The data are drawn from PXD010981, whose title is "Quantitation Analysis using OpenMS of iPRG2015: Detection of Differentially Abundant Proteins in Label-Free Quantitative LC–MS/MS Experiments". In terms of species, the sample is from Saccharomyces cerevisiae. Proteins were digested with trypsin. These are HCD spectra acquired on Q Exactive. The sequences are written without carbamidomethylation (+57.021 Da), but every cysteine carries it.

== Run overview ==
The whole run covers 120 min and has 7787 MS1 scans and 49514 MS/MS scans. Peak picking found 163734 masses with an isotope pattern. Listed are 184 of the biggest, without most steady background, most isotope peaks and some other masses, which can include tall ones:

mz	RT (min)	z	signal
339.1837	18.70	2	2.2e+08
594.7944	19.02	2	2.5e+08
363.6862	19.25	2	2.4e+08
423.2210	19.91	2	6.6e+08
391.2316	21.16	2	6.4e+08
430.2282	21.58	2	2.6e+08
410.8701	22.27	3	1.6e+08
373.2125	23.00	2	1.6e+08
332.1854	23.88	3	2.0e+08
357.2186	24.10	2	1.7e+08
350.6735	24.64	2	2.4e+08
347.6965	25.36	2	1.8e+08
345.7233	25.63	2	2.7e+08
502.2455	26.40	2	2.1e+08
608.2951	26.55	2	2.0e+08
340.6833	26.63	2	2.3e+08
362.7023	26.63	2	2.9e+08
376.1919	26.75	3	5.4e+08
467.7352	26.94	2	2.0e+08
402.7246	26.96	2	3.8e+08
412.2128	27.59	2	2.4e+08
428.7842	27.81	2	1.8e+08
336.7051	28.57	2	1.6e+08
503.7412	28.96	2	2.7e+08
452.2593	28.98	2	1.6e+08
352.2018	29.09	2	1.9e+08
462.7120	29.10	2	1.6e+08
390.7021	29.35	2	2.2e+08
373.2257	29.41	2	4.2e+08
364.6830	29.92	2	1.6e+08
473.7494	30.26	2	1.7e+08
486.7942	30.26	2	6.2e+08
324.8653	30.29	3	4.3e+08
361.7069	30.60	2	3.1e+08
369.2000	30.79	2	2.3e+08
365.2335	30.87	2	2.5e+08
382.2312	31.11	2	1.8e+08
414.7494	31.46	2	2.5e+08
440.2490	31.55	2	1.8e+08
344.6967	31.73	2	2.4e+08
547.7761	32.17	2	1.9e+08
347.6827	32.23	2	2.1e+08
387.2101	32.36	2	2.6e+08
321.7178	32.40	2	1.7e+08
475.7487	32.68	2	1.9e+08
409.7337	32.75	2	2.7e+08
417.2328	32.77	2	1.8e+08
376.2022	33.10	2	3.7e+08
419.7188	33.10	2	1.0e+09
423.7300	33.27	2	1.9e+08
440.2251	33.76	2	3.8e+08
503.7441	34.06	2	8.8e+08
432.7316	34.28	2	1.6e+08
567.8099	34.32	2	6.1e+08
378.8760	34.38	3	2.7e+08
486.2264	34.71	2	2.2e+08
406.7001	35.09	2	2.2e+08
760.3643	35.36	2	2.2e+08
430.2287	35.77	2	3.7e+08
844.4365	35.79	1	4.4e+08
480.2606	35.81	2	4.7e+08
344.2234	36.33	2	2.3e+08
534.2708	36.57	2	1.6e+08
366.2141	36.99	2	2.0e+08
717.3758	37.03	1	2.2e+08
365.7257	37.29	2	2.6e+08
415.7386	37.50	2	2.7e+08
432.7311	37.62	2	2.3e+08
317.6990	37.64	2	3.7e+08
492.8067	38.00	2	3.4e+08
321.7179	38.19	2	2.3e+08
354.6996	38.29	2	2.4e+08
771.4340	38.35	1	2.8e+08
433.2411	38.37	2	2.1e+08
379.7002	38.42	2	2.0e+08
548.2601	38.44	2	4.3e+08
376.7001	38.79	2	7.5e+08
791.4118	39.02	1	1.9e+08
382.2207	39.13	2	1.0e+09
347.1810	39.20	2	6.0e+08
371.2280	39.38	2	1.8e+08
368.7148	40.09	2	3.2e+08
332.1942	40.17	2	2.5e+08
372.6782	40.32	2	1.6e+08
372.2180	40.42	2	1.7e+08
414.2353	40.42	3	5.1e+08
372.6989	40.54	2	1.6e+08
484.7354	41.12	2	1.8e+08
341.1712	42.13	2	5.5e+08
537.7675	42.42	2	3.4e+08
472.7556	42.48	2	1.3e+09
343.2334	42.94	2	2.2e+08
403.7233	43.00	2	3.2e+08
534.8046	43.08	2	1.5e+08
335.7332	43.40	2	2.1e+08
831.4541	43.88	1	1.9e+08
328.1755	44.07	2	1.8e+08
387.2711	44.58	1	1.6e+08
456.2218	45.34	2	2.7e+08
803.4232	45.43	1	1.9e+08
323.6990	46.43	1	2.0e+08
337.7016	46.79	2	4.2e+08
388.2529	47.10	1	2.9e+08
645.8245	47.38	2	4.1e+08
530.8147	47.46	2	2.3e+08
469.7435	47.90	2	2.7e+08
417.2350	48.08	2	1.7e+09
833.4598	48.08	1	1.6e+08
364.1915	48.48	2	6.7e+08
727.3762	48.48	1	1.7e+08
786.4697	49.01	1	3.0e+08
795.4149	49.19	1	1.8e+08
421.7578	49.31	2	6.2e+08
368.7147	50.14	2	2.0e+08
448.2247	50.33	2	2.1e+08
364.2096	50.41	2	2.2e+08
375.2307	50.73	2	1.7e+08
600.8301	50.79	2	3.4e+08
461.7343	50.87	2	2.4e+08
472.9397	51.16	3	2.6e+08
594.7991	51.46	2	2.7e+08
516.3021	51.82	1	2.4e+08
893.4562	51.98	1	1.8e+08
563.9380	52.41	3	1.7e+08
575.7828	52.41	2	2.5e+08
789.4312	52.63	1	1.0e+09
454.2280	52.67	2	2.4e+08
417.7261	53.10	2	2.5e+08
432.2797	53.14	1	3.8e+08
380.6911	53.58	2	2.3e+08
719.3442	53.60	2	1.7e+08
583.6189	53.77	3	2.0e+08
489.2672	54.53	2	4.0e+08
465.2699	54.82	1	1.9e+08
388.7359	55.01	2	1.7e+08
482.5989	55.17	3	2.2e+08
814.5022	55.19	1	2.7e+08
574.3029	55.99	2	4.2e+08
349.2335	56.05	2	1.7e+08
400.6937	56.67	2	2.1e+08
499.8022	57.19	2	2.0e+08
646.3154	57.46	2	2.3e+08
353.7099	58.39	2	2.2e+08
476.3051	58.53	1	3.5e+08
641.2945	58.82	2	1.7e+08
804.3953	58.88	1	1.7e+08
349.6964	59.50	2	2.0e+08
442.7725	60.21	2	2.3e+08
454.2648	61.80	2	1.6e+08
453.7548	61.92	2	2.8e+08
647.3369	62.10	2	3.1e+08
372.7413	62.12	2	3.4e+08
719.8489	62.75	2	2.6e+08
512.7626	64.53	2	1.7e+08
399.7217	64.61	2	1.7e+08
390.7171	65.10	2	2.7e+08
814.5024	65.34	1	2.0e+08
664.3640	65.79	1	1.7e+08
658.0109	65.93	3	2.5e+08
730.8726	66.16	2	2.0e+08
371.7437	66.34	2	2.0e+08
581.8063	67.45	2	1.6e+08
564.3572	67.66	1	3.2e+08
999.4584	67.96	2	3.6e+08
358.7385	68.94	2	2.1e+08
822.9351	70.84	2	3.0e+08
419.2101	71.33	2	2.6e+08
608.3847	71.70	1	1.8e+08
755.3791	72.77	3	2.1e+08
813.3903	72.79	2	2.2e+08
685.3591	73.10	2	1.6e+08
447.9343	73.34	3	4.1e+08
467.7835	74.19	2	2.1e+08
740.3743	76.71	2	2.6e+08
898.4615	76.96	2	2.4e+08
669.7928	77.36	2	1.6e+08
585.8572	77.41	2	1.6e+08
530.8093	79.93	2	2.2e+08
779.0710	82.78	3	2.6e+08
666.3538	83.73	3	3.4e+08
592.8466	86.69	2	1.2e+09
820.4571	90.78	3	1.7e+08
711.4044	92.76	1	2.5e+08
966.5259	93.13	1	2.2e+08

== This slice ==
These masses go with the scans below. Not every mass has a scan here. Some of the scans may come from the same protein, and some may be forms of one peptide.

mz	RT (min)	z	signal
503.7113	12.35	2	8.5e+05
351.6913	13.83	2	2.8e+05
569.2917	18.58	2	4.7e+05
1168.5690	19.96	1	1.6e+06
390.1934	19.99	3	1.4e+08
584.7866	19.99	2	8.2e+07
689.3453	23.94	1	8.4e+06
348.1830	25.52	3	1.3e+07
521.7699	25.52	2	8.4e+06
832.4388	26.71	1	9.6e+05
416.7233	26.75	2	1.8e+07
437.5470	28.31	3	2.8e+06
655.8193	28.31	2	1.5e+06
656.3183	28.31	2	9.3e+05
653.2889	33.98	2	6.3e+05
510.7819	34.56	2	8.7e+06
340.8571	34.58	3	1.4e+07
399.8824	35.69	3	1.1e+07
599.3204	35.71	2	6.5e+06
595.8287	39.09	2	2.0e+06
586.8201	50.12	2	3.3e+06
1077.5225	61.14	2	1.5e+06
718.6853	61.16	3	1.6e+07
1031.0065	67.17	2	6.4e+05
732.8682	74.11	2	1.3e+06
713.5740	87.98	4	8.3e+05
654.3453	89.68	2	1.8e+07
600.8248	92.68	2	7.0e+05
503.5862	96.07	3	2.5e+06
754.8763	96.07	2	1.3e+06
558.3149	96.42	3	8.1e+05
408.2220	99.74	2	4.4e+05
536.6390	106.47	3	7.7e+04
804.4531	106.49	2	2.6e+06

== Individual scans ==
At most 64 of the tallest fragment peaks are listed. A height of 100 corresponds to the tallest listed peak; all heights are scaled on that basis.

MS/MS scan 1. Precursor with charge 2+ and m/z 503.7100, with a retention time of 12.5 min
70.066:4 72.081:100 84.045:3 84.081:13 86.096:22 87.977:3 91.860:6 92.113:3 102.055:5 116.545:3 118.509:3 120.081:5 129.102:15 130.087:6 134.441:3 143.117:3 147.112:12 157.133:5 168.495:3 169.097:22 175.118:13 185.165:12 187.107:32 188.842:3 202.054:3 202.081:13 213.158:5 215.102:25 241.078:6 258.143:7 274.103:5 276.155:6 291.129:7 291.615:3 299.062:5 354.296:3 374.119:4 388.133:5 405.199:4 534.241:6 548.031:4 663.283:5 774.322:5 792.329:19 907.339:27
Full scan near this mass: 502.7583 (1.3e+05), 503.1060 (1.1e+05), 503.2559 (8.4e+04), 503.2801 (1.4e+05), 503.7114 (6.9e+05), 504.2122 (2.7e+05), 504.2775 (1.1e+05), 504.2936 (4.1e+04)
Best candidate: VDEEEEEK
Estimated confidence: good
Peak labels: 147.112 is y1 +K | 276.155 is y2 +E | 405.199 is y3 +E | 534.241 is y4 +E | 663.283 is y5 +E | 792.329 is y6 +E | 215.102 is b2 +VD | 129.102 is y1-H2O | 130.087 is y1-NH3 | 258.143 is y2-H2O | 774.322 is y6-H2O | 187.107 is a2 | 374.119 is int. DEE | 388.133 is int. EEE | 72.081 is imm(V) | 84.045 is imm(E-H2O) | 84.081 is imm(K-NH3) | 102.055 is imm(E)

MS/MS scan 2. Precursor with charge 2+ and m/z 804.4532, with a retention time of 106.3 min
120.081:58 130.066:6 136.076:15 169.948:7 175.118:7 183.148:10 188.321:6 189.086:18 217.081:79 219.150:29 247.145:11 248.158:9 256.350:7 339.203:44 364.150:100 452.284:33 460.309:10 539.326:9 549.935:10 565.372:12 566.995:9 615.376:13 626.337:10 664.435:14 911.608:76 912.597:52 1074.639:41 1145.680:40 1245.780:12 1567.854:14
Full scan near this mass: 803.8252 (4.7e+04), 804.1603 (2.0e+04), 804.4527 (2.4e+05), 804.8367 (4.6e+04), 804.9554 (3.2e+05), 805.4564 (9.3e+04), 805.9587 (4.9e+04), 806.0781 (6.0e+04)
Best candidate: SEFVAYPIQLLVTK
Estimated confidence: firm
Peak labels: 248.158 is y2 +TK | 460.309 is y4 +LV | 911.608 is y8 | 1074.639 is y9 +Y | 1145.680 is y10 +A | 217.081 is b2 +SE | 364.150 is b3 +F | 189.086 is a2 | 339.203 is int. PIQ | 452.284 is int. PIQL | 664.435 is int. PIQLLV | 120.081 is imm(F) | 136.076 is imm(Y)

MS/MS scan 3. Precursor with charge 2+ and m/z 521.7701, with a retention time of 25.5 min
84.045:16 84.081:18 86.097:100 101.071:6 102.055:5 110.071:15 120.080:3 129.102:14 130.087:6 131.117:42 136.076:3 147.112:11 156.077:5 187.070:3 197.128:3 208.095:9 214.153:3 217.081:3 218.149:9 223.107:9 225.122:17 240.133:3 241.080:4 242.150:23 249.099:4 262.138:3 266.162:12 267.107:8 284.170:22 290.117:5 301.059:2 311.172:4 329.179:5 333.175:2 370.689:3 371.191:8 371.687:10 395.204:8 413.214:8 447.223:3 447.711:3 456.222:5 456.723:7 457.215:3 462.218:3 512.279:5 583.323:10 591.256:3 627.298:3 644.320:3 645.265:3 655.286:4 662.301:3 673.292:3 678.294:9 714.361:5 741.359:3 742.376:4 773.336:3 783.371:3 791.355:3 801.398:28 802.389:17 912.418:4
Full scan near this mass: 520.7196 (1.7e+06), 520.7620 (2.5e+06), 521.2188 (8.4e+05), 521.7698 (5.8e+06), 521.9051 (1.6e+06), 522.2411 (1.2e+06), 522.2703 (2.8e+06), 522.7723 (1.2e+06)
Best candidate: LQSMAVEHK
Estimated confidence: firm
Peak labels: 147.112 is y1 +K | 284.170 is y2 +H | 413.214 is y3 +E | 512.279 is y4 +V | 583.323 is y5 +A | 714.361 is y6 +M | 801.398 is y7 +S | 242.150 is b2 +LQ | 329.179 is b3 +S | 129.102 is y1-H2O | 130.087 is y1-NH3 | 266.162 is y2-H2O | 395.204 is y3-H2O | 783.371 is y7-H2O | 912.418 is y8-NH3 | 456.222 is y8-H2O 2+ | 456.723 is y8-NH3 2+ | 225.122 is b2-NH3 | 311.172 is b3-H2O | 741.359 is b7-H2O | 214.153 is a2 | 249.099 is int. EH-H2O | 267.107 is int. EH | 290.117 is int. SMA | 84.045 is imm(E-H2O) | 84.081 is imm(K-NH3) | 86.097 is imm(L/I) | 101.071 is imm(Q) | 102.055 is imm(E) | 110.071 is imm(H)

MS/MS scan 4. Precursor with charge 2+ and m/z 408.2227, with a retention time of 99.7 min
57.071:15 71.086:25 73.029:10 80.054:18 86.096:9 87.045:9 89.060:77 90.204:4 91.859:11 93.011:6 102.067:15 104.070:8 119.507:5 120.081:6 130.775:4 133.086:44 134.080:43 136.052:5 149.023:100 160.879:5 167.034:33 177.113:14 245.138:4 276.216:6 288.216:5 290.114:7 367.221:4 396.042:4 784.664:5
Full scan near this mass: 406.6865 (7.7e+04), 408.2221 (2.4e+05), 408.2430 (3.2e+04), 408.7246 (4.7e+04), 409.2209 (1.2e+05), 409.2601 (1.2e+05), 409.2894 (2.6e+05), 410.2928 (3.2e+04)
Best candidate: unidentified

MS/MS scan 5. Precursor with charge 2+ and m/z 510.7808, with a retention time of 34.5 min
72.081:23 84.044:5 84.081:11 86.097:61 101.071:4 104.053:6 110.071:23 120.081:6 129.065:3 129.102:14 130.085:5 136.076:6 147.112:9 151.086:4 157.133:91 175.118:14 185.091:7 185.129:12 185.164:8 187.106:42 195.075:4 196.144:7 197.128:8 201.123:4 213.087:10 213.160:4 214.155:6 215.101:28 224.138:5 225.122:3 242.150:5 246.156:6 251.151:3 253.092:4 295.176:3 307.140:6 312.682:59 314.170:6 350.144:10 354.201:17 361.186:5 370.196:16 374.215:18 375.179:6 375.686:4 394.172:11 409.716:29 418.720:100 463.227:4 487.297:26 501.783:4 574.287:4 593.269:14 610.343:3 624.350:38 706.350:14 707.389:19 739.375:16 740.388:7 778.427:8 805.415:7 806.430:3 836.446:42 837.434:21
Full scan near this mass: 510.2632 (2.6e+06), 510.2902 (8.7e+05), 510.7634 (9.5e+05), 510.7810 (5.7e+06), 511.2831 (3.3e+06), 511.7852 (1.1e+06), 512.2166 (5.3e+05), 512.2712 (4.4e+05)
Best candidate: AIPDHLQAR
Estimated confidence: firm
Peak labels: 175.118 is y1 +R | 246.156 is y2 +A | 374.215 is y3 +Q | 487.297 is y4 +L | 624.350 is y5 +H | 312.682 is y5 2+ | 739.375 is y6 +D | 370.196 is y6 2+ | 836.446 is y7 +P | 418.720 is y7 2+ | 185.129 is b2 +AI | 361.186 is y6-H2O 2+ | 409.716 is y7-H2O 2+ | 157.133 is a2 | 501.783 is p-H2O 2+ | 185.091 is int. PD-CO | 213.087 is int. PD | 214.155 is int. LQ-CO | 242.150 is int. LQ | 251.151 is int. HL | 253.092 is int. DH | 350.144 is int. PDH | 463.227 is int. IPDH | 84.044 is imm(Q-NH3) | 86.097 is imm(L/I) | 101.071 is imm(Q) | 110.071 is imm(H)

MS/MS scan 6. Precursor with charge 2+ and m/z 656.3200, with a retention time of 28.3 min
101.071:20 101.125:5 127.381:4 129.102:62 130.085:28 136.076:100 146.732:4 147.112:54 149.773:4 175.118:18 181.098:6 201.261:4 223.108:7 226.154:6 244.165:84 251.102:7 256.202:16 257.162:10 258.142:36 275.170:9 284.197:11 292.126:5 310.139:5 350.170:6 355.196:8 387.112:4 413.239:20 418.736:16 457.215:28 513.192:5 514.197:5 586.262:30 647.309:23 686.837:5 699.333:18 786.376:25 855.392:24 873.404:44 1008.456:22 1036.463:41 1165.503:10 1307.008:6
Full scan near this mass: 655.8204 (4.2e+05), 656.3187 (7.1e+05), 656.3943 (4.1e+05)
Best candidate: RNADELSSYQK as its M+1 isotope
Estimated confidence: firm
Peak labels: 147.112 is y1 +K | 275.170 is y2 +Q | 457.215 is b4 | 586.262 is b5 +E | 699.333 is b6 +L | 350.170 is b6 2+ | 786.376 is b7 +S | 873.404 is b8 +S | 1036.463 is b9 +Y | 129.102 is y1-H2O | 130.085 is y1-NH3 | 257.162 is y2-H2O | 258.142 is y2-NH3 | 855.392 is b8-H2O | 647.309 is p-NH3 2+ | 223.108 is int. SY-CO | 251.102 is int. SY | 292.126 is int. YQ | 101.071 is imm(Q) | 136.076 is imm(Y)

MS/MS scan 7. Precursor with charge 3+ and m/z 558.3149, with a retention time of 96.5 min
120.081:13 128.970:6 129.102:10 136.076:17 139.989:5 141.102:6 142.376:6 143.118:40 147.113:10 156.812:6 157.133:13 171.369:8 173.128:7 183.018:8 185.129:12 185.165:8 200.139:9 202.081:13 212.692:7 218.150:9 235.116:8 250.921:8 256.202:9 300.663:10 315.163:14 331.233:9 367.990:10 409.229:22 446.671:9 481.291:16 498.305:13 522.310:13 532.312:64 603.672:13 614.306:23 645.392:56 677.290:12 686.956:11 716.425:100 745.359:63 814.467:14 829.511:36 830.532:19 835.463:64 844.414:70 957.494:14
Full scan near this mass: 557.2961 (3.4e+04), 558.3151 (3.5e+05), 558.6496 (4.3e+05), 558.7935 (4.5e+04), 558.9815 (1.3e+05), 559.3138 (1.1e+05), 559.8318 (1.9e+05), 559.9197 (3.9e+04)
Best candidate: KENELMVLALSNLAK
Estimated confidence: firm
Peak labels: 147.113 is y1 +K | 218.150 is y2 +A | 331.233 is y3 +L | 532.312 is y5 +SN | 645.392 is y6 +L | 716.425 is y7 +A | 829.511 is y8 +L | 614.306 is b5 | 745.359 is b6 +M | 844.414 is b7 +V | 957.494 is b8 +L | 129.102 is y1-H2O | 200.139 is y2-H2O | 157.133 is int. LA-CO | 185.129 is int. LA | 202.081 is int. SN

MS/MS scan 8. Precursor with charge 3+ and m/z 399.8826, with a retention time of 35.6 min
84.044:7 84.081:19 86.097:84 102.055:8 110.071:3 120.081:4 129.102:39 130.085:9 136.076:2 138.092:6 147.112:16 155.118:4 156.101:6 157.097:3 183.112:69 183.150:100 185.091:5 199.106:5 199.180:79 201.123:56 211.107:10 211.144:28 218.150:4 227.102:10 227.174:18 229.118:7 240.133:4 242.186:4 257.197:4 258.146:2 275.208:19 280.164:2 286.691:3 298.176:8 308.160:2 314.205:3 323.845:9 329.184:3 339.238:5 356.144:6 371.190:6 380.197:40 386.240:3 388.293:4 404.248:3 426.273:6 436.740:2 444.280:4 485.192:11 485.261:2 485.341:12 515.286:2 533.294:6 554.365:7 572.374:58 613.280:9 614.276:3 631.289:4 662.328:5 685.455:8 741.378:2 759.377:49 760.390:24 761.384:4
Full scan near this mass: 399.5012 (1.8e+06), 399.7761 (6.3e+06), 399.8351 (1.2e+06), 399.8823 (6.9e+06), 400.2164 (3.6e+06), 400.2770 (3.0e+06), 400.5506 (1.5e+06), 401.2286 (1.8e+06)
Best candidate: EVPIPEEEKK
Estimated confidence: firm
Peak labels: 147.112 is y1 +K | 275.208 is y2 +K | 404.248 is y3 +E | 533.294 is y4 +E | 662.328 is y5 +E | 759.377 is y6 +P | 380.197 is y6 2+ | 436.740 is y7 2+ +I | 485.261 is y8 2+ +P | 323.845 is y8 3+ | 229.118 is b2 +EV | 129.102 is y1-H2O | 130.085 is y1-NH3 | 257.197 is y2-H2O | 386.240 is y3-H2O | 515.286 is y4-H2O | 258.146 is y4-H2O 2+ | 741.378 is y6-H2O | 371.190 is y6-H2O 2+ | 211.107 is b2-H2O | 308.160 is b3-H2O | 102.055 is a1 | 201.123 is a2 | 298.176 is a3 | 356.144 is int. PEE | 613.280 is int. PEEEK | 84.044 is imm(E-H2O) | 84.081 is imm(K-NH3) | 86.097 is imm(L/I)
Probably mixed in: LISPLKK [z=2] - 227.174 is b2 | 314.205 is b3 | 388.293 is y3 | 485.341 is y4 | 572.374 is y5 | 685.455 is y6

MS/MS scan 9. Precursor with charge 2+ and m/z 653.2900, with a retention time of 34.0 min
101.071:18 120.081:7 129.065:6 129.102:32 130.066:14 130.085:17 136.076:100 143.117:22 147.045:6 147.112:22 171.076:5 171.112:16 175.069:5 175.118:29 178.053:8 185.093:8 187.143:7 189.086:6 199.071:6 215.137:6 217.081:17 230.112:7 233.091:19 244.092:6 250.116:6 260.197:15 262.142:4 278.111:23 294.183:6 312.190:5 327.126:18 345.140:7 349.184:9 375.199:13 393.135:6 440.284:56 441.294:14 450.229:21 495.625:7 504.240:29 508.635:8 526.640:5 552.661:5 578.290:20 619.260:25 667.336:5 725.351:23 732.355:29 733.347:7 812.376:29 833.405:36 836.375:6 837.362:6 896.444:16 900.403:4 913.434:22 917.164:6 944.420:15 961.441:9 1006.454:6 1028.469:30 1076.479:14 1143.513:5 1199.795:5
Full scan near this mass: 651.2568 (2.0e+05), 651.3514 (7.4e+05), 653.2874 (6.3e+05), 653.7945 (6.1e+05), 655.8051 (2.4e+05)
Best candidate: YNDTSFQTSSR
Estimated confidence: firm
Peak labels: 175.118 is y1 +R | 349.184 is y3 +SS | 450.229 is y4 +T | 578.290 is y5 +Q | 725.351 is y6 +F | 812.376 is y7 +S | 913.434 is y8 +T | 1028.469 is y9 +D | 278.111 is b2 +YN | 393.135 is b3 +D | 250.116 is a2 | 101.071 is imm(Q) | 120.081 is imm(F) | 136.076 is imm(Y)

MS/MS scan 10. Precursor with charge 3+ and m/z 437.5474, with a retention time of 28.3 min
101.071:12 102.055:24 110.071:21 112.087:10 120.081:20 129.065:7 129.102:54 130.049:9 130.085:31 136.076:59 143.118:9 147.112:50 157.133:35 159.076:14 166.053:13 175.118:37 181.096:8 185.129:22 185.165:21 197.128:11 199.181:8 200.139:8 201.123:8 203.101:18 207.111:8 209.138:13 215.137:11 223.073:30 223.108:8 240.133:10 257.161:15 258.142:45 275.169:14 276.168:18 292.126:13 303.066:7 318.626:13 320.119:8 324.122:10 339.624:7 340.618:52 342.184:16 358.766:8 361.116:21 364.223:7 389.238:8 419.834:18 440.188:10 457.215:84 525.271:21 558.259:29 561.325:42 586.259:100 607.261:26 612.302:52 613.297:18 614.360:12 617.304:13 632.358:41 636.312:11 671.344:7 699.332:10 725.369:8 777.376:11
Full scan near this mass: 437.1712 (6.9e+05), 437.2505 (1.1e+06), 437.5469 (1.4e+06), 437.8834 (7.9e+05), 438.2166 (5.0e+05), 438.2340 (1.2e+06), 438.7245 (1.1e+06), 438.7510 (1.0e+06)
Best candidate: RNADELSSYQK
Estimated confidence: firm
Peak labels: 147.112 is y1 +K | 275.169 is y2 +Q | 525.271 is y4 +SY | 612.302 is y5 +S | 725.369 is y6 +L | 342.184 is b3 +RNA | 457.215 is b4 +D | 586.259 is b5 +E | 699.332 is b6 +L | 129.102 is y1-H2O | 130.085 is y1-NH3 | 257.161 is y2-H2O | 258.142 is y2-NH3 | 440.188 is b4-NH3 | 558.259 is a5 | 671.344 is a6 | 101.071 is imm(Q) | 102.055 is imm(E) | 112.087 is imm(R-NH3) | 136.076 is imm(Y)

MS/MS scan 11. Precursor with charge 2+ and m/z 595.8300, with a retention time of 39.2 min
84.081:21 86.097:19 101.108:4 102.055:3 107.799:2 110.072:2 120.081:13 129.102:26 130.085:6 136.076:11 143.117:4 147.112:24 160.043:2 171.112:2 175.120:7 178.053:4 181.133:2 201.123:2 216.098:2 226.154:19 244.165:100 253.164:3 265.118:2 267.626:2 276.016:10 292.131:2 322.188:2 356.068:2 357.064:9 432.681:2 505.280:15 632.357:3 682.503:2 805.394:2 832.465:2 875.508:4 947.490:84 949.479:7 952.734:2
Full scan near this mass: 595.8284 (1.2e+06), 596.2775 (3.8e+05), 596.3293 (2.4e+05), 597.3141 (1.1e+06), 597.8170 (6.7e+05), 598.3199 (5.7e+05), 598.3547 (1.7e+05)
Best candidate: IRYQALSDPK
Estimated confidence: good
Peak labels: 147.112 is y1 +K | 244.165 is y2 +P | 832.465 is b7 | 947.490 is b8 +D | 129.102 is y1-H2O | 130.085 is y1-NH3 | 226.154 is y2-H2O | 253.164 is b2-NH3 | 201.123 is int. LS | 292.131 is int. YQ | 84.081 is imm(K-NH3) | 86.097 is imm(L/I) | 101.108 is imm(K) | 136.076 is imm(Y)

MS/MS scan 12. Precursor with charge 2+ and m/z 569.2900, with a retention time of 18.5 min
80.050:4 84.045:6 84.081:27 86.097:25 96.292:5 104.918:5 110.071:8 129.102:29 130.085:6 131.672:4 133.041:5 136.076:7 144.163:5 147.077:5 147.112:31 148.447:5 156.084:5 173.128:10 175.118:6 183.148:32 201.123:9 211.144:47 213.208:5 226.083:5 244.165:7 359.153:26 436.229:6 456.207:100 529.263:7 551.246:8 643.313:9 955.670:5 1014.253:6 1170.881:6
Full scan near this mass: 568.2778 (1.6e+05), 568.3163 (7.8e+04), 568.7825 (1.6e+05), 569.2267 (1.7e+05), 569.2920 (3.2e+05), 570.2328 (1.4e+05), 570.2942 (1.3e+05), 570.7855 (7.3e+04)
Best candidate: unassigned

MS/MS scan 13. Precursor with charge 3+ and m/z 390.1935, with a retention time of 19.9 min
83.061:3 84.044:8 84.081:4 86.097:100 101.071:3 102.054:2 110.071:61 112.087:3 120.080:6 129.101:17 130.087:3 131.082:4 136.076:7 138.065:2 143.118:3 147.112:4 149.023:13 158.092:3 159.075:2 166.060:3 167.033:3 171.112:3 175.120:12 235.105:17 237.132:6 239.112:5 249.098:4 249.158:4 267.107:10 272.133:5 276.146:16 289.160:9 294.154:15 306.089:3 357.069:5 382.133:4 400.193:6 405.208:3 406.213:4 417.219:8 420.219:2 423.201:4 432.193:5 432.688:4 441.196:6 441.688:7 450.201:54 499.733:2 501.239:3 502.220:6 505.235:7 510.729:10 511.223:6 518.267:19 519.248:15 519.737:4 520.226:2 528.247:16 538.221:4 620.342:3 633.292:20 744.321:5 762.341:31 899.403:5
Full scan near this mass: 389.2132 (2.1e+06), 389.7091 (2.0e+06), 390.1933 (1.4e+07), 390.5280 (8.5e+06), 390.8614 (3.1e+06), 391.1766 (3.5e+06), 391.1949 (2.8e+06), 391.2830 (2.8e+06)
Best candidate: LGVHEDTQNR
Estimated confidence: firm
Peak labels: 175.120 is y1 +R | 289.160 is y2 +N | 417.219 is y3 +Q | 518.267 is y4 +T | 633.292 is y5 +D | 762.341 is y6 +E | 899.403 is y7 +H | 450.201 is y7 2+ | 499.733 is y8 2+ +V | 528.247 is y9 2+ +G | 171.112 is b2 +LG | 158.092 is y1-NH3 | 272.133 is y2-NH3 | 400.193 is y3-NH3 | 501.239 is y4-NH3 | 744.321 is y6-H2O | 441.196 is y7-H2O 2+ | 441.688 is y7-NH3 2+ | 519.248 is y9-H2O 2+ | 519.737 is y9-NH3 2+ | 432.193 is b8-NH3 2+ | 143.118 is a2 | 237.132 is int. VH | 239.112 is int. HE-CO | 249.098 is int. HE-H2O | 267.107 is int. HE | 294.154 is int. GVH | 382.133 is int. HED | 84.044 is imm(E-H2O) | 86.097 is imm(L/I) | 101.071 is imm(Q) | 102.054 is imm(E) | 110.071 is imm(H) | 112.087 is imm(R-NH3)

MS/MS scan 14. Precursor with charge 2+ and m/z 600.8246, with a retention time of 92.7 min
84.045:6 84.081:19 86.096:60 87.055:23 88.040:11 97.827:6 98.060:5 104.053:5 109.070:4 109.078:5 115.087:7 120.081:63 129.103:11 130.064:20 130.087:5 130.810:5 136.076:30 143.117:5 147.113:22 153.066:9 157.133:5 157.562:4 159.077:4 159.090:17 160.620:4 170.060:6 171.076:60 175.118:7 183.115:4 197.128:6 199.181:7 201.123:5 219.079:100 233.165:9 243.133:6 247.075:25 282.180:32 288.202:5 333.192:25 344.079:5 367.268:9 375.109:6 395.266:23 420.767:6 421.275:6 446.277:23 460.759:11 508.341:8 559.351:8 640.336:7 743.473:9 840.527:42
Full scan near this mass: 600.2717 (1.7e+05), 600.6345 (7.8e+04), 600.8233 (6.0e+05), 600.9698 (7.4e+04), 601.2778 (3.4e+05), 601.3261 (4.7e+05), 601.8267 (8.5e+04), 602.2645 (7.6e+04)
Best candidate: DMNPALIIWK
Estimated confidence: firm
Peak labels: 147.113 is y1 +K | 333.192 is y2 +W | 446.277 is y3 +I | 559.351 is y4 +I | 743.473 is y6 +AL | 840.527 is y7 +P | 420.767 is y7 2+ | 247.075 is b2 +DM | 129.103 is y1-H2O | 130.087 is y1-NH3 | 88.040 is a1 | 219.079 is a2 | 282.180 is int. PAL | 395.266 is int. PALI | 84.081 is imm(K-NH3) | 86.096 is imm(L/I) | 87.055 is imm(N) | 104.053 is imm(M) | 159.090 is imm(W)

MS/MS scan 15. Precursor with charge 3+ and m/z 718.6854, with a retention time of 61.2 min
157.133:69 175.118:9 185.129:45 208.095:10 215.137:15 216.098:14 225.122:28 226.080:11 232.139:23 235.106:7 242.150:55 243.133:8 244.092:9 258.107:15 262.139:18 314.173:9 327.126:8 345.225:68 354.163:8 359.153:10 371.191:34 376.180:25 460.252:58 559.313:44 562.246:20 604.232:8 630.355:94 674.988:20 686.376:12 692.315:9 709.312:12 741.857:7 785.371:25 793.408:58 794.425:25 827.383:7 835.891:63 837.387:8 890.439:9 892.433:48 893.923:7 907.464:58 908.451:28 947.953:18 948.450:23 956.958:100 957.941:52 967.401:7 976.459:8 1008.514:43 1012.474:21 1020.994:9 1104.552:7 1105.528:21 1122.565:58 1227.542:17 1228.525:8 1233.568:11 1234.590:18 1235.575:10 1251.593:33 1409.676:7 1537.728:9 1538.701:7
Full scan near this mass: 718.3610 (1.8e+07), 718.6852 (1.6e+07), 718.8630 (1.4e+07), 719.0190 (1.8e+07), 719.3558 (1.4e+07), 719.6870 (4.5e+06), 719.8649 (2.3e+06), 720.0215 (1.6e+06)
Best candidate: IQEITSVRPYSGNFGENDK
Estimated confidence: firm
Peak labels: 262.139 is y2 +DK | 376.180 is y3 +N | 562.246 is y5 +GE | 709.312 is y6 +F | 967.401 is y9 +SGN | 1227.542 is y11 +PY | 692.315 is y12 2+ +R | 741.857 is y13 2+ +V | 785.371 is y14 2+ +S | 835.891 is y15 2+ +T | 892.433 is y16 2+ +I | 956.958 is y17 2+ +E | 1020.994 is y18 2+ +Q | 242.150 is b2 +IQ | 371.191 is b3 +E | 359.153 is y3-NH3 | 827.383 is y15-NH3 2+ | 947.953 is y17-H2O 2+ | 948.450 is y17-NH3 2+ | 1012.474 is y18-NH3 2+ | 225.122 is b2-NH3 | 354.163 is b3-NH3

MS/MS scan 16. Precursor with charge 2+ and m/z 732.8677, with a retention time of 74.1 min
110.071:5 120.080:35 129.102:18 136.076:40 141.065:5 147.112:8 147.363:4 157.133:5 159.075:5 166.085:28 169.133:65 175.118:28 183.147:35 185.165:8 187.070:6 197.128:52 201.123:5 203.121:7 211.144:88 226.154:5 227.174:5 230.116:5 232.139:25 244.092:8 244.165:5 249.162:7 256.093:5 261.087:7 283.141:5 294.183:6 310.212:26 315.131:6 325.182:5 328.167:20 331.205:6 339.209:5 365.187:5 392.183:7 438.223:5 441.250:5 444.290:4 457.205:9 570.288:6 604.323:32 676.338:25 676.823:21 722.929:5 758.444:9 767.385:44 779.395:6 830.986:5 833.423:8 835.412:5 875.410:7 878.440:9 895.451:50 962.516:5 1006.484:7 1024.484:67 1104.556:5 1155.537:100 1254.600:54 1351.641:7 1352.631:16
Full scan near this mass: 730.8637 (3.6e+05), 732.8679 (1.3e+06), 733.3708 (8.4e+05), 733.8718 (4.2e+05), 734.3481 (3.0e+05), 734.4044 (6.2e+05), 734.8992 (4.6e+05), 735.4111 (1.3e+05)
Best candidate: LPVMEQYCIVGR
Estimated confidence: firm
Peak labels: 175.118 is y1 +R | 232.139 is y2 +G | 331.205 is y3 +V | 444.290 is y4 +I | 604.323 is y5 +C | 767.385 is y6 +Y | 895.451 is y7 +Q | 1024.484 is y8 +E | 1155.537 is y9 +M | 1254.600 is y10 +V | 1351.641 is y11 +P | 676.338 is y11 2+ | 211.144 is b2 +LP | 310.212 is b3 +V | 441.250 is b4 +M | 570.288 is b5 +E | 1006.484 is y8-H2O | 183.147 is a2 | 169.133 is int. PV-CO | 197.128 is int. PV | 328.167 is int. PVM | 136.076 is imm(Y)

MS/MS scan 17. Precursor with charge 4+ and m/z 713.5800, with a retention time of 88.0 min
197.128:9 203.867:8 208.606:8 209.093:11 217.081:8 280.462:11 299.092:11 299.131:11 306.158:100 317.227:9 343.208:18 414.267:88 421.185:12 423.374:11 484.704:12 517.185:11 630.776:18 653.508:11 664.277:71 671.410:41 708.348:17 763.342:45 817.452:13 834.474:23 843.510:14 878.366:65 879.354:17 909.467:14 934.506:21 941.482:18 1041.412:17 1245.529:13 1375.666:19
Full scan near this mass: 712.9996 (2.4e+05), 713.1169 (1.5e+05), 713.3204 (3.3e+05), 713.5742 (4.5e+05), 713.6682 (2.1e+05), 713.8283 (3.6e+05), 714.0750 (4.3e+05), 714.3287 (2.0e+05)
Best candidate: no reliable match

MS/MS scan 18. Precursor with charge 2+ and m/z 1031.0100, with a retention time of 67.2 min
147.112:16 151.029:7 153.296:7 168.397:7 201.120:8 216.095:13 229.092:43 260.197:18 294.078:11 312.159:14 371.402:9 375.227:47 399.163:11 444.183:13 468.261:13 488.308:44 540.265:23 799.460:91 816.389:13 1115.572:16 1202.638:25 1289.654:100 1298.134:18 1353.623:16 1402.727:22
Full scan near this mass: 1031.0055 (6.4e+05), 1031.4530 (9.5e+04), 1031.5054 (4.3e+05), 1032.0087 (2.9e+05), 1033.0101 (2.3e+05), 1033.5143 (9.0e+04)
Best candidate: NNNTSQISSTNTPDVIDLK
Estimated confidence: firm
Peak labels: 147.112 is y1 +K | 260.197 is y2 +L | 375.227 is y3 +D | 488.308 is y4 +I | 799.460 is y7 +PDV | 1289.654 is y12 | 1402.727 is y13 +I | 229.092 is b2 +NN | 444.183 is b4 +NT | 216.095 is int. NT | 540.265 is int. PDVID

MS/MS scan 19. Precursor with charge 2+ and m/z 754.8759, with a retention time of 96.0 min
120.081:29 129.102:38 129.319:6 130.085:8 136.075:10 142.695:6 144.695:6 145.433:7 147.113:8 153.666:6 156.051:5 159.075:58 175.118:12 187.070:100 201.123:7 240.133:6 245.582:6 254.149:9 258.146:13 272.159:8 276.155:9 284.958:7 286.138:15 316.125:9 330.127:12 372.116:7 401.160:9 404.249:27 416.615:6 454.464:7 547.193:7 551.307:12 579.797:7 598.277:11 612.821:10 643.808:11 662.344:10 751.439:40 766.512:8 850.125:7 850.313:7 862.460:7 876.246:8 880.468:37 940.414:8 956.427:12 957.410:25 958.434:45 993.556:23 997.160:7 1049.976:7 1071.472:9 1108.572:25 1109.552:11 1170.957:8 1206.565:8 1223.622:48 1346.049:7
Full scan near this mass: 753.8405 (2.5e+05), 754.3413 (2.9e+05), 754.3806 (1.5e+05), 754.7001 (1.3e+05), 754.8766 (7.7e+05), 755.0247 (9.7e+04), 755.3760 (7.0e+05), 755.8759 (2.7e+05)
Best candidate: DAVDDLESLFKEK
Estimated confidence: firm
Peak labels: 147.113 is y1 +K | 276.155 is y2 +E | 404.249 is y3 +K | 751.439 is y6 +SLF | 880.468 is y7 +E | 993.556 is y8 +L | 1108.572 is y9 +D | 1223.622 is y10 +D | 187.070 is b2 +DA | 286.138 is b3 +V | 401.160 is b4 +D | 958.434 is b9 | 129.102 is y1-H2O | 130.085 is y1-NH3 | 862.460 is y7-H2O | 940.414 is b9-H2O | 159.075 is a2 | 258.146 is a3 | 201.123 is int. SL | 330.127 is int. VDD | 120.081 is imm(F)

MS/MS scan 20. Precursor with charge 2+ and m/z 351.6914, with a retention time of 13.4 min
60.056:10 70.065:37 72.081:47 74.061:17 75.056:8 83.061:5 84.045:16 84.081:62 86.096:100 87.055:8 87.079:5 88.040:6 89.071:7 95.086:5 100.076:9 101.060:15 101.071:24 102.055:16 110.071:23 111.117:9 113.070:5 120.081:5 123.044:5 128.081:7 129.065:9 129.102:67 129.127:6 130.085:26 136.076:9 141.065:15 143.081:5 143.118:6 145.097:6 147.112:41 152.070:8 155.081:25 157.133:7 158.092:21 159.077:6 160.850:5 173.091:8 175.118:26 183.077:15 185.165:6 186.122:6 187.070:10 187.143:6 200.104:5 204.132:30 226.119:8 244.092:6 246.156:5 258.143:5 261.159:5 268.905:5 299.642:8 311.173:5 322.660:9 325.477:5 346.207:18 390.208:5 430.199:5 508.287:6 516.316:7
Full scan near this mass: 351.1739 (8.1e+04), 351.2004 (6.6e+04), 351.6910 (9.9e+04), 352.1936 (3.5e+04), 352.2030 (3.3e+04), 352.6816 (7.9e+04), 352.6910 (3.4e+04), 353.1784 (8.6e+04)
Best candidate: ADGIAAGK
Estimated confidence: good
Peak labels: 147.112 is y1 +K | 204.132 is y2 +G | 346.207 is y4 +AA | 516.316 is y6 +GI | 187.070 is b2 +AD | 244.092 is b3 +G | 129.102 is y1-H2O | 130.085 is y1-NH3 | 186.122 is y2-H2O | 258.143 is y3-NH3 | 159.077 is a2 | 200.104 is int. AAG | 84.081 is imm(K-NH3) | 86.096 is imm(L/I) | 88.040 is imm(D)

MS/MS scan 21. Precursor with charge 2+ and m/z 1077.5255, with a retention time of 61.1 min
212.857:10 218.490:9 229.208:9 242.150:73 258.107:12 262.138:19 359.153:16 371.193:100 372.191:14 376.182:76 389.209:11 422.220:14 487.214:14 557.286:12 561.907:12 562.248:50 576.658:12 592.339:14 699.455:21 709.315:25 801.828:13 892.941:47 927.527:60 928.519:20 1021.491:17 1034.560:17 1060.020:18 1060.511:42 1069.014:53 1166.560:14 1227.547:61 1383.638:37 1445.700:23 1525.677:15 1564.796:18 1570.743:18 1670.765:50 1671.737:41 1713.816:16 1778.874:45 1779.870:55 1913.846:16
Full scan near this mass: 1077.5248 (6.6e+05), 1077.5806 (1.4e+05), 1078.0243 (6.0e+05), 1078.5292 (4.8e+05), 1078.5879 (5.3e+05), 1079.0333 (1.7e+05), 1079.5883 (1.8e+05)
Same neutral mass as scan 15, in a different charge state and at about the same time. The peaks in common include scan 15's b2, b3, y2, y3, y5 and y6.
Best candidate: IQEITSVRPYSGNFGENDK
Estimated confidence: firm
Peak labels: 262.138 is y2 +DK | 376.182 is y3 +N | 562.248 is y5 +GE | 709.315 is y6 +F | 1383.638 is y12 | 1670.765 is y15 +TSV | 242.150 is b2 +IQ | 371.193 is b3 +E | 927.527 is b8 | 1778.874 is b16 | 359.153 is y3-NH3 | 487.214 is y4-H2O | 1069.014 is p-NH3 2+ | 258.107 is int. QE | 1779.870 is b16 isotope

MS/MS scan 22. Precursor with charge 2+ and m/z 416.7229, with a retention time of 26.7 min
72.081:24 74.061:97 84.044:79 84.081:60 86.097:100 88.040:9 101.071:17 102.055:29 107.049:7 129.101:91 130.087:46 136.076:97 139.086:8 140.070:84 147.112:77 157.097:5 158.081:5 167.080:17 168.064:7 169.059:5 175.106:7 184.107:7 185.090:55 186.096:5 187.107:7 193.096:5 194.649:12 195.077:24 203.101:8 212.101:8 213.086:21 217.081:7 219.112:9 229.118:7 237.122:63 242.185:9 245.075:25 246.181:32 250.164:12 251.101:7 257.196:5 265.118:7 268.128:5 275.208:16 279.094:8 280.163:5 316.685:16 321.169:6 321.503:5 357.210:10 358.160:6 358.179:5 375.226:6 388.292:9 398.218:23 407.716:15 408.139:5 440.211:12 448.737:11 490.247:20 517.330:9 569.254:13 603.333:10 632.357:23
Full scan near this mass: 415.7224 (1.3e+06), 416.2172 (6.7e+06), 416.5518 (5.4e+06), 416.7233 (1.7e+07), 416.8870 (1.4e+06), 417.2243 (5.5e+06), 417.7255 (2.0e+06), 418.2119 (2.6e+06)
Best candidate: QTLDEVK
Estimated confidence: firm
Peak labels: 147.112 is y1 +K | 246.181 is y2 +V | 375.226 is y3 +E | 490.247 is y4 +D | 603.333 is y5 +L | 129.101 is y1-H2O | 130.087 is y1-NH3 | 357.210 is y3-H2O | 212.101 is b2-H2O | 213.086 is b2-NH3 | 440.211 is b4-H2O | 569.254 is b5-H2O | 101.071 is a1 | 407.716 is p-H2O 2+ | 358.160 is int. LDE | 72.081 is imm(V) | 74.061 is imm(T) | 84.044 is imm(E-H2O) | 84.081 is imm(K-NH3) | 86.097 is imm(L/I) | 88.040 is imm(D) | 102.055 is imm(E)

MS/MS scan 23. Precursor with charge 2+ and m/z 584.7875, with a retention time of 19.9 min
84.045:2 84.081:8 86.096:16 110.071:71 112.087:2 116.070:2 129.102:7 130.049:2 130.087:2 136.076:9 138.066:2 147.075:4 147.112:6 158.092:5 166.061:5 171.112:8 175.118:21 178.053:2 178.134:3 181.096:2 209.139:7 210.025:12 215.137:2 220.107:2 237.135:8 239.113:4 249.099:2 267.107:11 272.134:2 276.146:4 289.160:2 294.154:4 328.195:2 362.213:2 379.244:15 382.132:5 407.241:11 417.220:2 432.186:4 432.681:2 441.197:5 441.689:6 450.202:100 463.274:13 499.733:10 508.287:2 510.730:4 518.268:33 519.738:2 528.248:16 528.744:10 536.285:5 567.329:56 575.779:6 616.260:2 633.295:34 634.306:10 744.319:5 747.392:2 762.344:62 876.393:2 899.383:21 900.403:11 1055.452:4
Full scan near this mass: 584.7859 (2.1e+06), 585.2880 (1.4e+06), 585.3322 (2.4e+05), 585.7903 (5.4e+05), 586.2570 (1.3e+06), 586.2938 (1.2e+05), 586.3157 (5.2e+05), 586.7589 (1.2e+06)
Same neutral mass as scan 13, in a different charge state and at about the same time. Shared peaks include scan 13's y3, y4, y5, y6, y7, y7 2+, y8 2+ and y9 2+.
Best candidate: LGVHEDTQNR
Estimated confidence: firm
Peak labels: 175.118 is y1 +R | 289.160 is y2 +N | 417.220 is y3 +Q | 518.268 is y4 +T | 633.295 is y5 +D | 762.344 is y6 +E | 899.383 is y7 +H | 450.202 is y7 2+ | 499.733 is y8 2+ +V | 528.248 is y9 2+ +G | 171.112 is b2 +LG | 407.241 is b4 +VH | 536.285 is b5 +E | 158.092 is y1-NH3 | 272.134 is y2-NH3 | 616.260 is y5-NH3 | 744.319 is y6-H2O | 441.197 is y7-H2O 2+ | 441.689 is y7-NH3 2+ | 519.738 is y9-NH3 2+ | 379.244 is a4 | 508.287 is a5 | 575.779 is p-H2O 2+ | 209.139 is int. VH-CO | 237.135 is int. VH | 239.113 is int. HE-CO | 249.099 is int. HE-H2O | 267.107 is int. HE | 294.154 is int. GVH | 84.045 is imm(E-H2O) | 86.096 is imm(L/I) | 110.071 is imm(H) | 112.087 is imm(R-NH3)

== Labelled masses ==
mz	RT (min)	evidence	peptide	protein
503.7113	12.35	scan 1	VDEEEEEK	HSC82 (or a close relative)
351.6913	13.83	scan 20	ADGIAAGK	ADE57
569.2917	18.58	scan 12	unlabelled	-
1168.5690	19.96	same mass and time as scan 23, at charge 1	LGVHEDTQNR	HSC82 (or a close relative)
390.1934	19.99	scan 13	LGVHEDTQNR	HSC82 (or a close relative)
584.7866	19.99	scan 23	LGVHEDTQNR	HSC82 (or a close relative)
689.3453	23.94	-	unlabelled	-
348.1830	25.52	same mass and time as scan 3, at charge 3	LQSMAVEHK	ADE57
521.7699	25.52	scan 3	LQSMAVEHK	ADE57
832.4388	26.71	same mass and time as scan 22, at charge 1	QTLDEVK	ALA1
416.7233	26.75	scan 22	QTLDEVK	ALA1
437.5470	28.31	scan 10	RNADELSSYQK	PRE5
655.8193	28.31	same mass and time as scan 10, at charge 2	RNADELSSYQK	PRE5
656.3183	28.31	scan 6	RNADELSSYQK as its M+1 isotope	PRE5
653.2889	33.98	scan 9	YNDTSFQTSSR	CTK1
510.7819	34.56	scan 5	AIPDHLQAR	ADE57
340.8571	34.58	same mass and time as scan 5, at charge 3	AIPDHLQAR	ADE57
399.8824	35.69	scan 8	EVPIPEEEKK	HSC82 (or a close relative)
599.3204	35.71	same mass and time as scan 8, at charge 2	EVPIPEEEKK	HSC82 (or a close relative)
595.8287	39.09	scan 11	IRYQALSDPK	HSC82
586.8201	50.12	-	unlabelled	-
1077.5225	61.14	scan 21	IQEITSVRPYSGNFGENDK	ALA1
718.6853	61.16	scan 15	IQEITSVRPYSGNFGENDK	ALA1
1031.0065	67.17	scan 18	NNNTSQISSTNTPDVIDLK	ARP8
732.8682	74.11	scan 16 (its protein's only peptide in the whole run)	LPVMEQYCIVGR	YMR130W (rests on one peptide)
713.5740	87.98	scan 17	unlabelled	-
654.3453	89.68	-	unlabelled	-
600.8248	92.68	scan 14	DMNPALIIWK	ARP8
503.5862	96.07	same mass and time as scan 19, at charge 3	DAVDDLESLFKEK	ALA1
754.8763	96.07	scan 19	DAVDDLESLFKEK	ALA1
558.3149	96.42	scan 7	KENELMVLALSNLAK	RRB1
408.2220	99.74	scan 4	unlabelled	-
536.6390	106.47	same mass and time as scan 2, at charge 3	SEFVAYPIQLLVTK	HSC82
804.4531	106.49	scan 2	SEFVAYPIQLLVTK	HSC82

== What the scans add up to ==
- Scans 1, 2, 8, 11, 13 and 23: 5 peptides of ATP-dependent molecular chaperone HSC82 (HSC82, P15108). These scans cover residues 45-54, 198-211, 216-225, 242-249 and 423-432 of its 705 residues. 3 of the peptides could also come from a close relative.
- Scans 3, 5 and 20: 3 peptides of Bifunctional purine biosynthetic protein ADE5,7 (ADE57, P07244). These scans cover residues 61-69, 152-159 and 710-718 of its 802 residues.
- Scans 14 and 18: 2 peptides of Actin-like protein ARP8 (ARP8, Q12386). These scans cover residues 226-244 and 835-844 of its 881 residues.
- Scans 15, 19, 21 and 22: 3 peptides of Alanine--tRNA ligase, mitochondrial (ALA1, P40825). These scans cover residues 299-317, 856-862 and 968-980 of its 983 residues.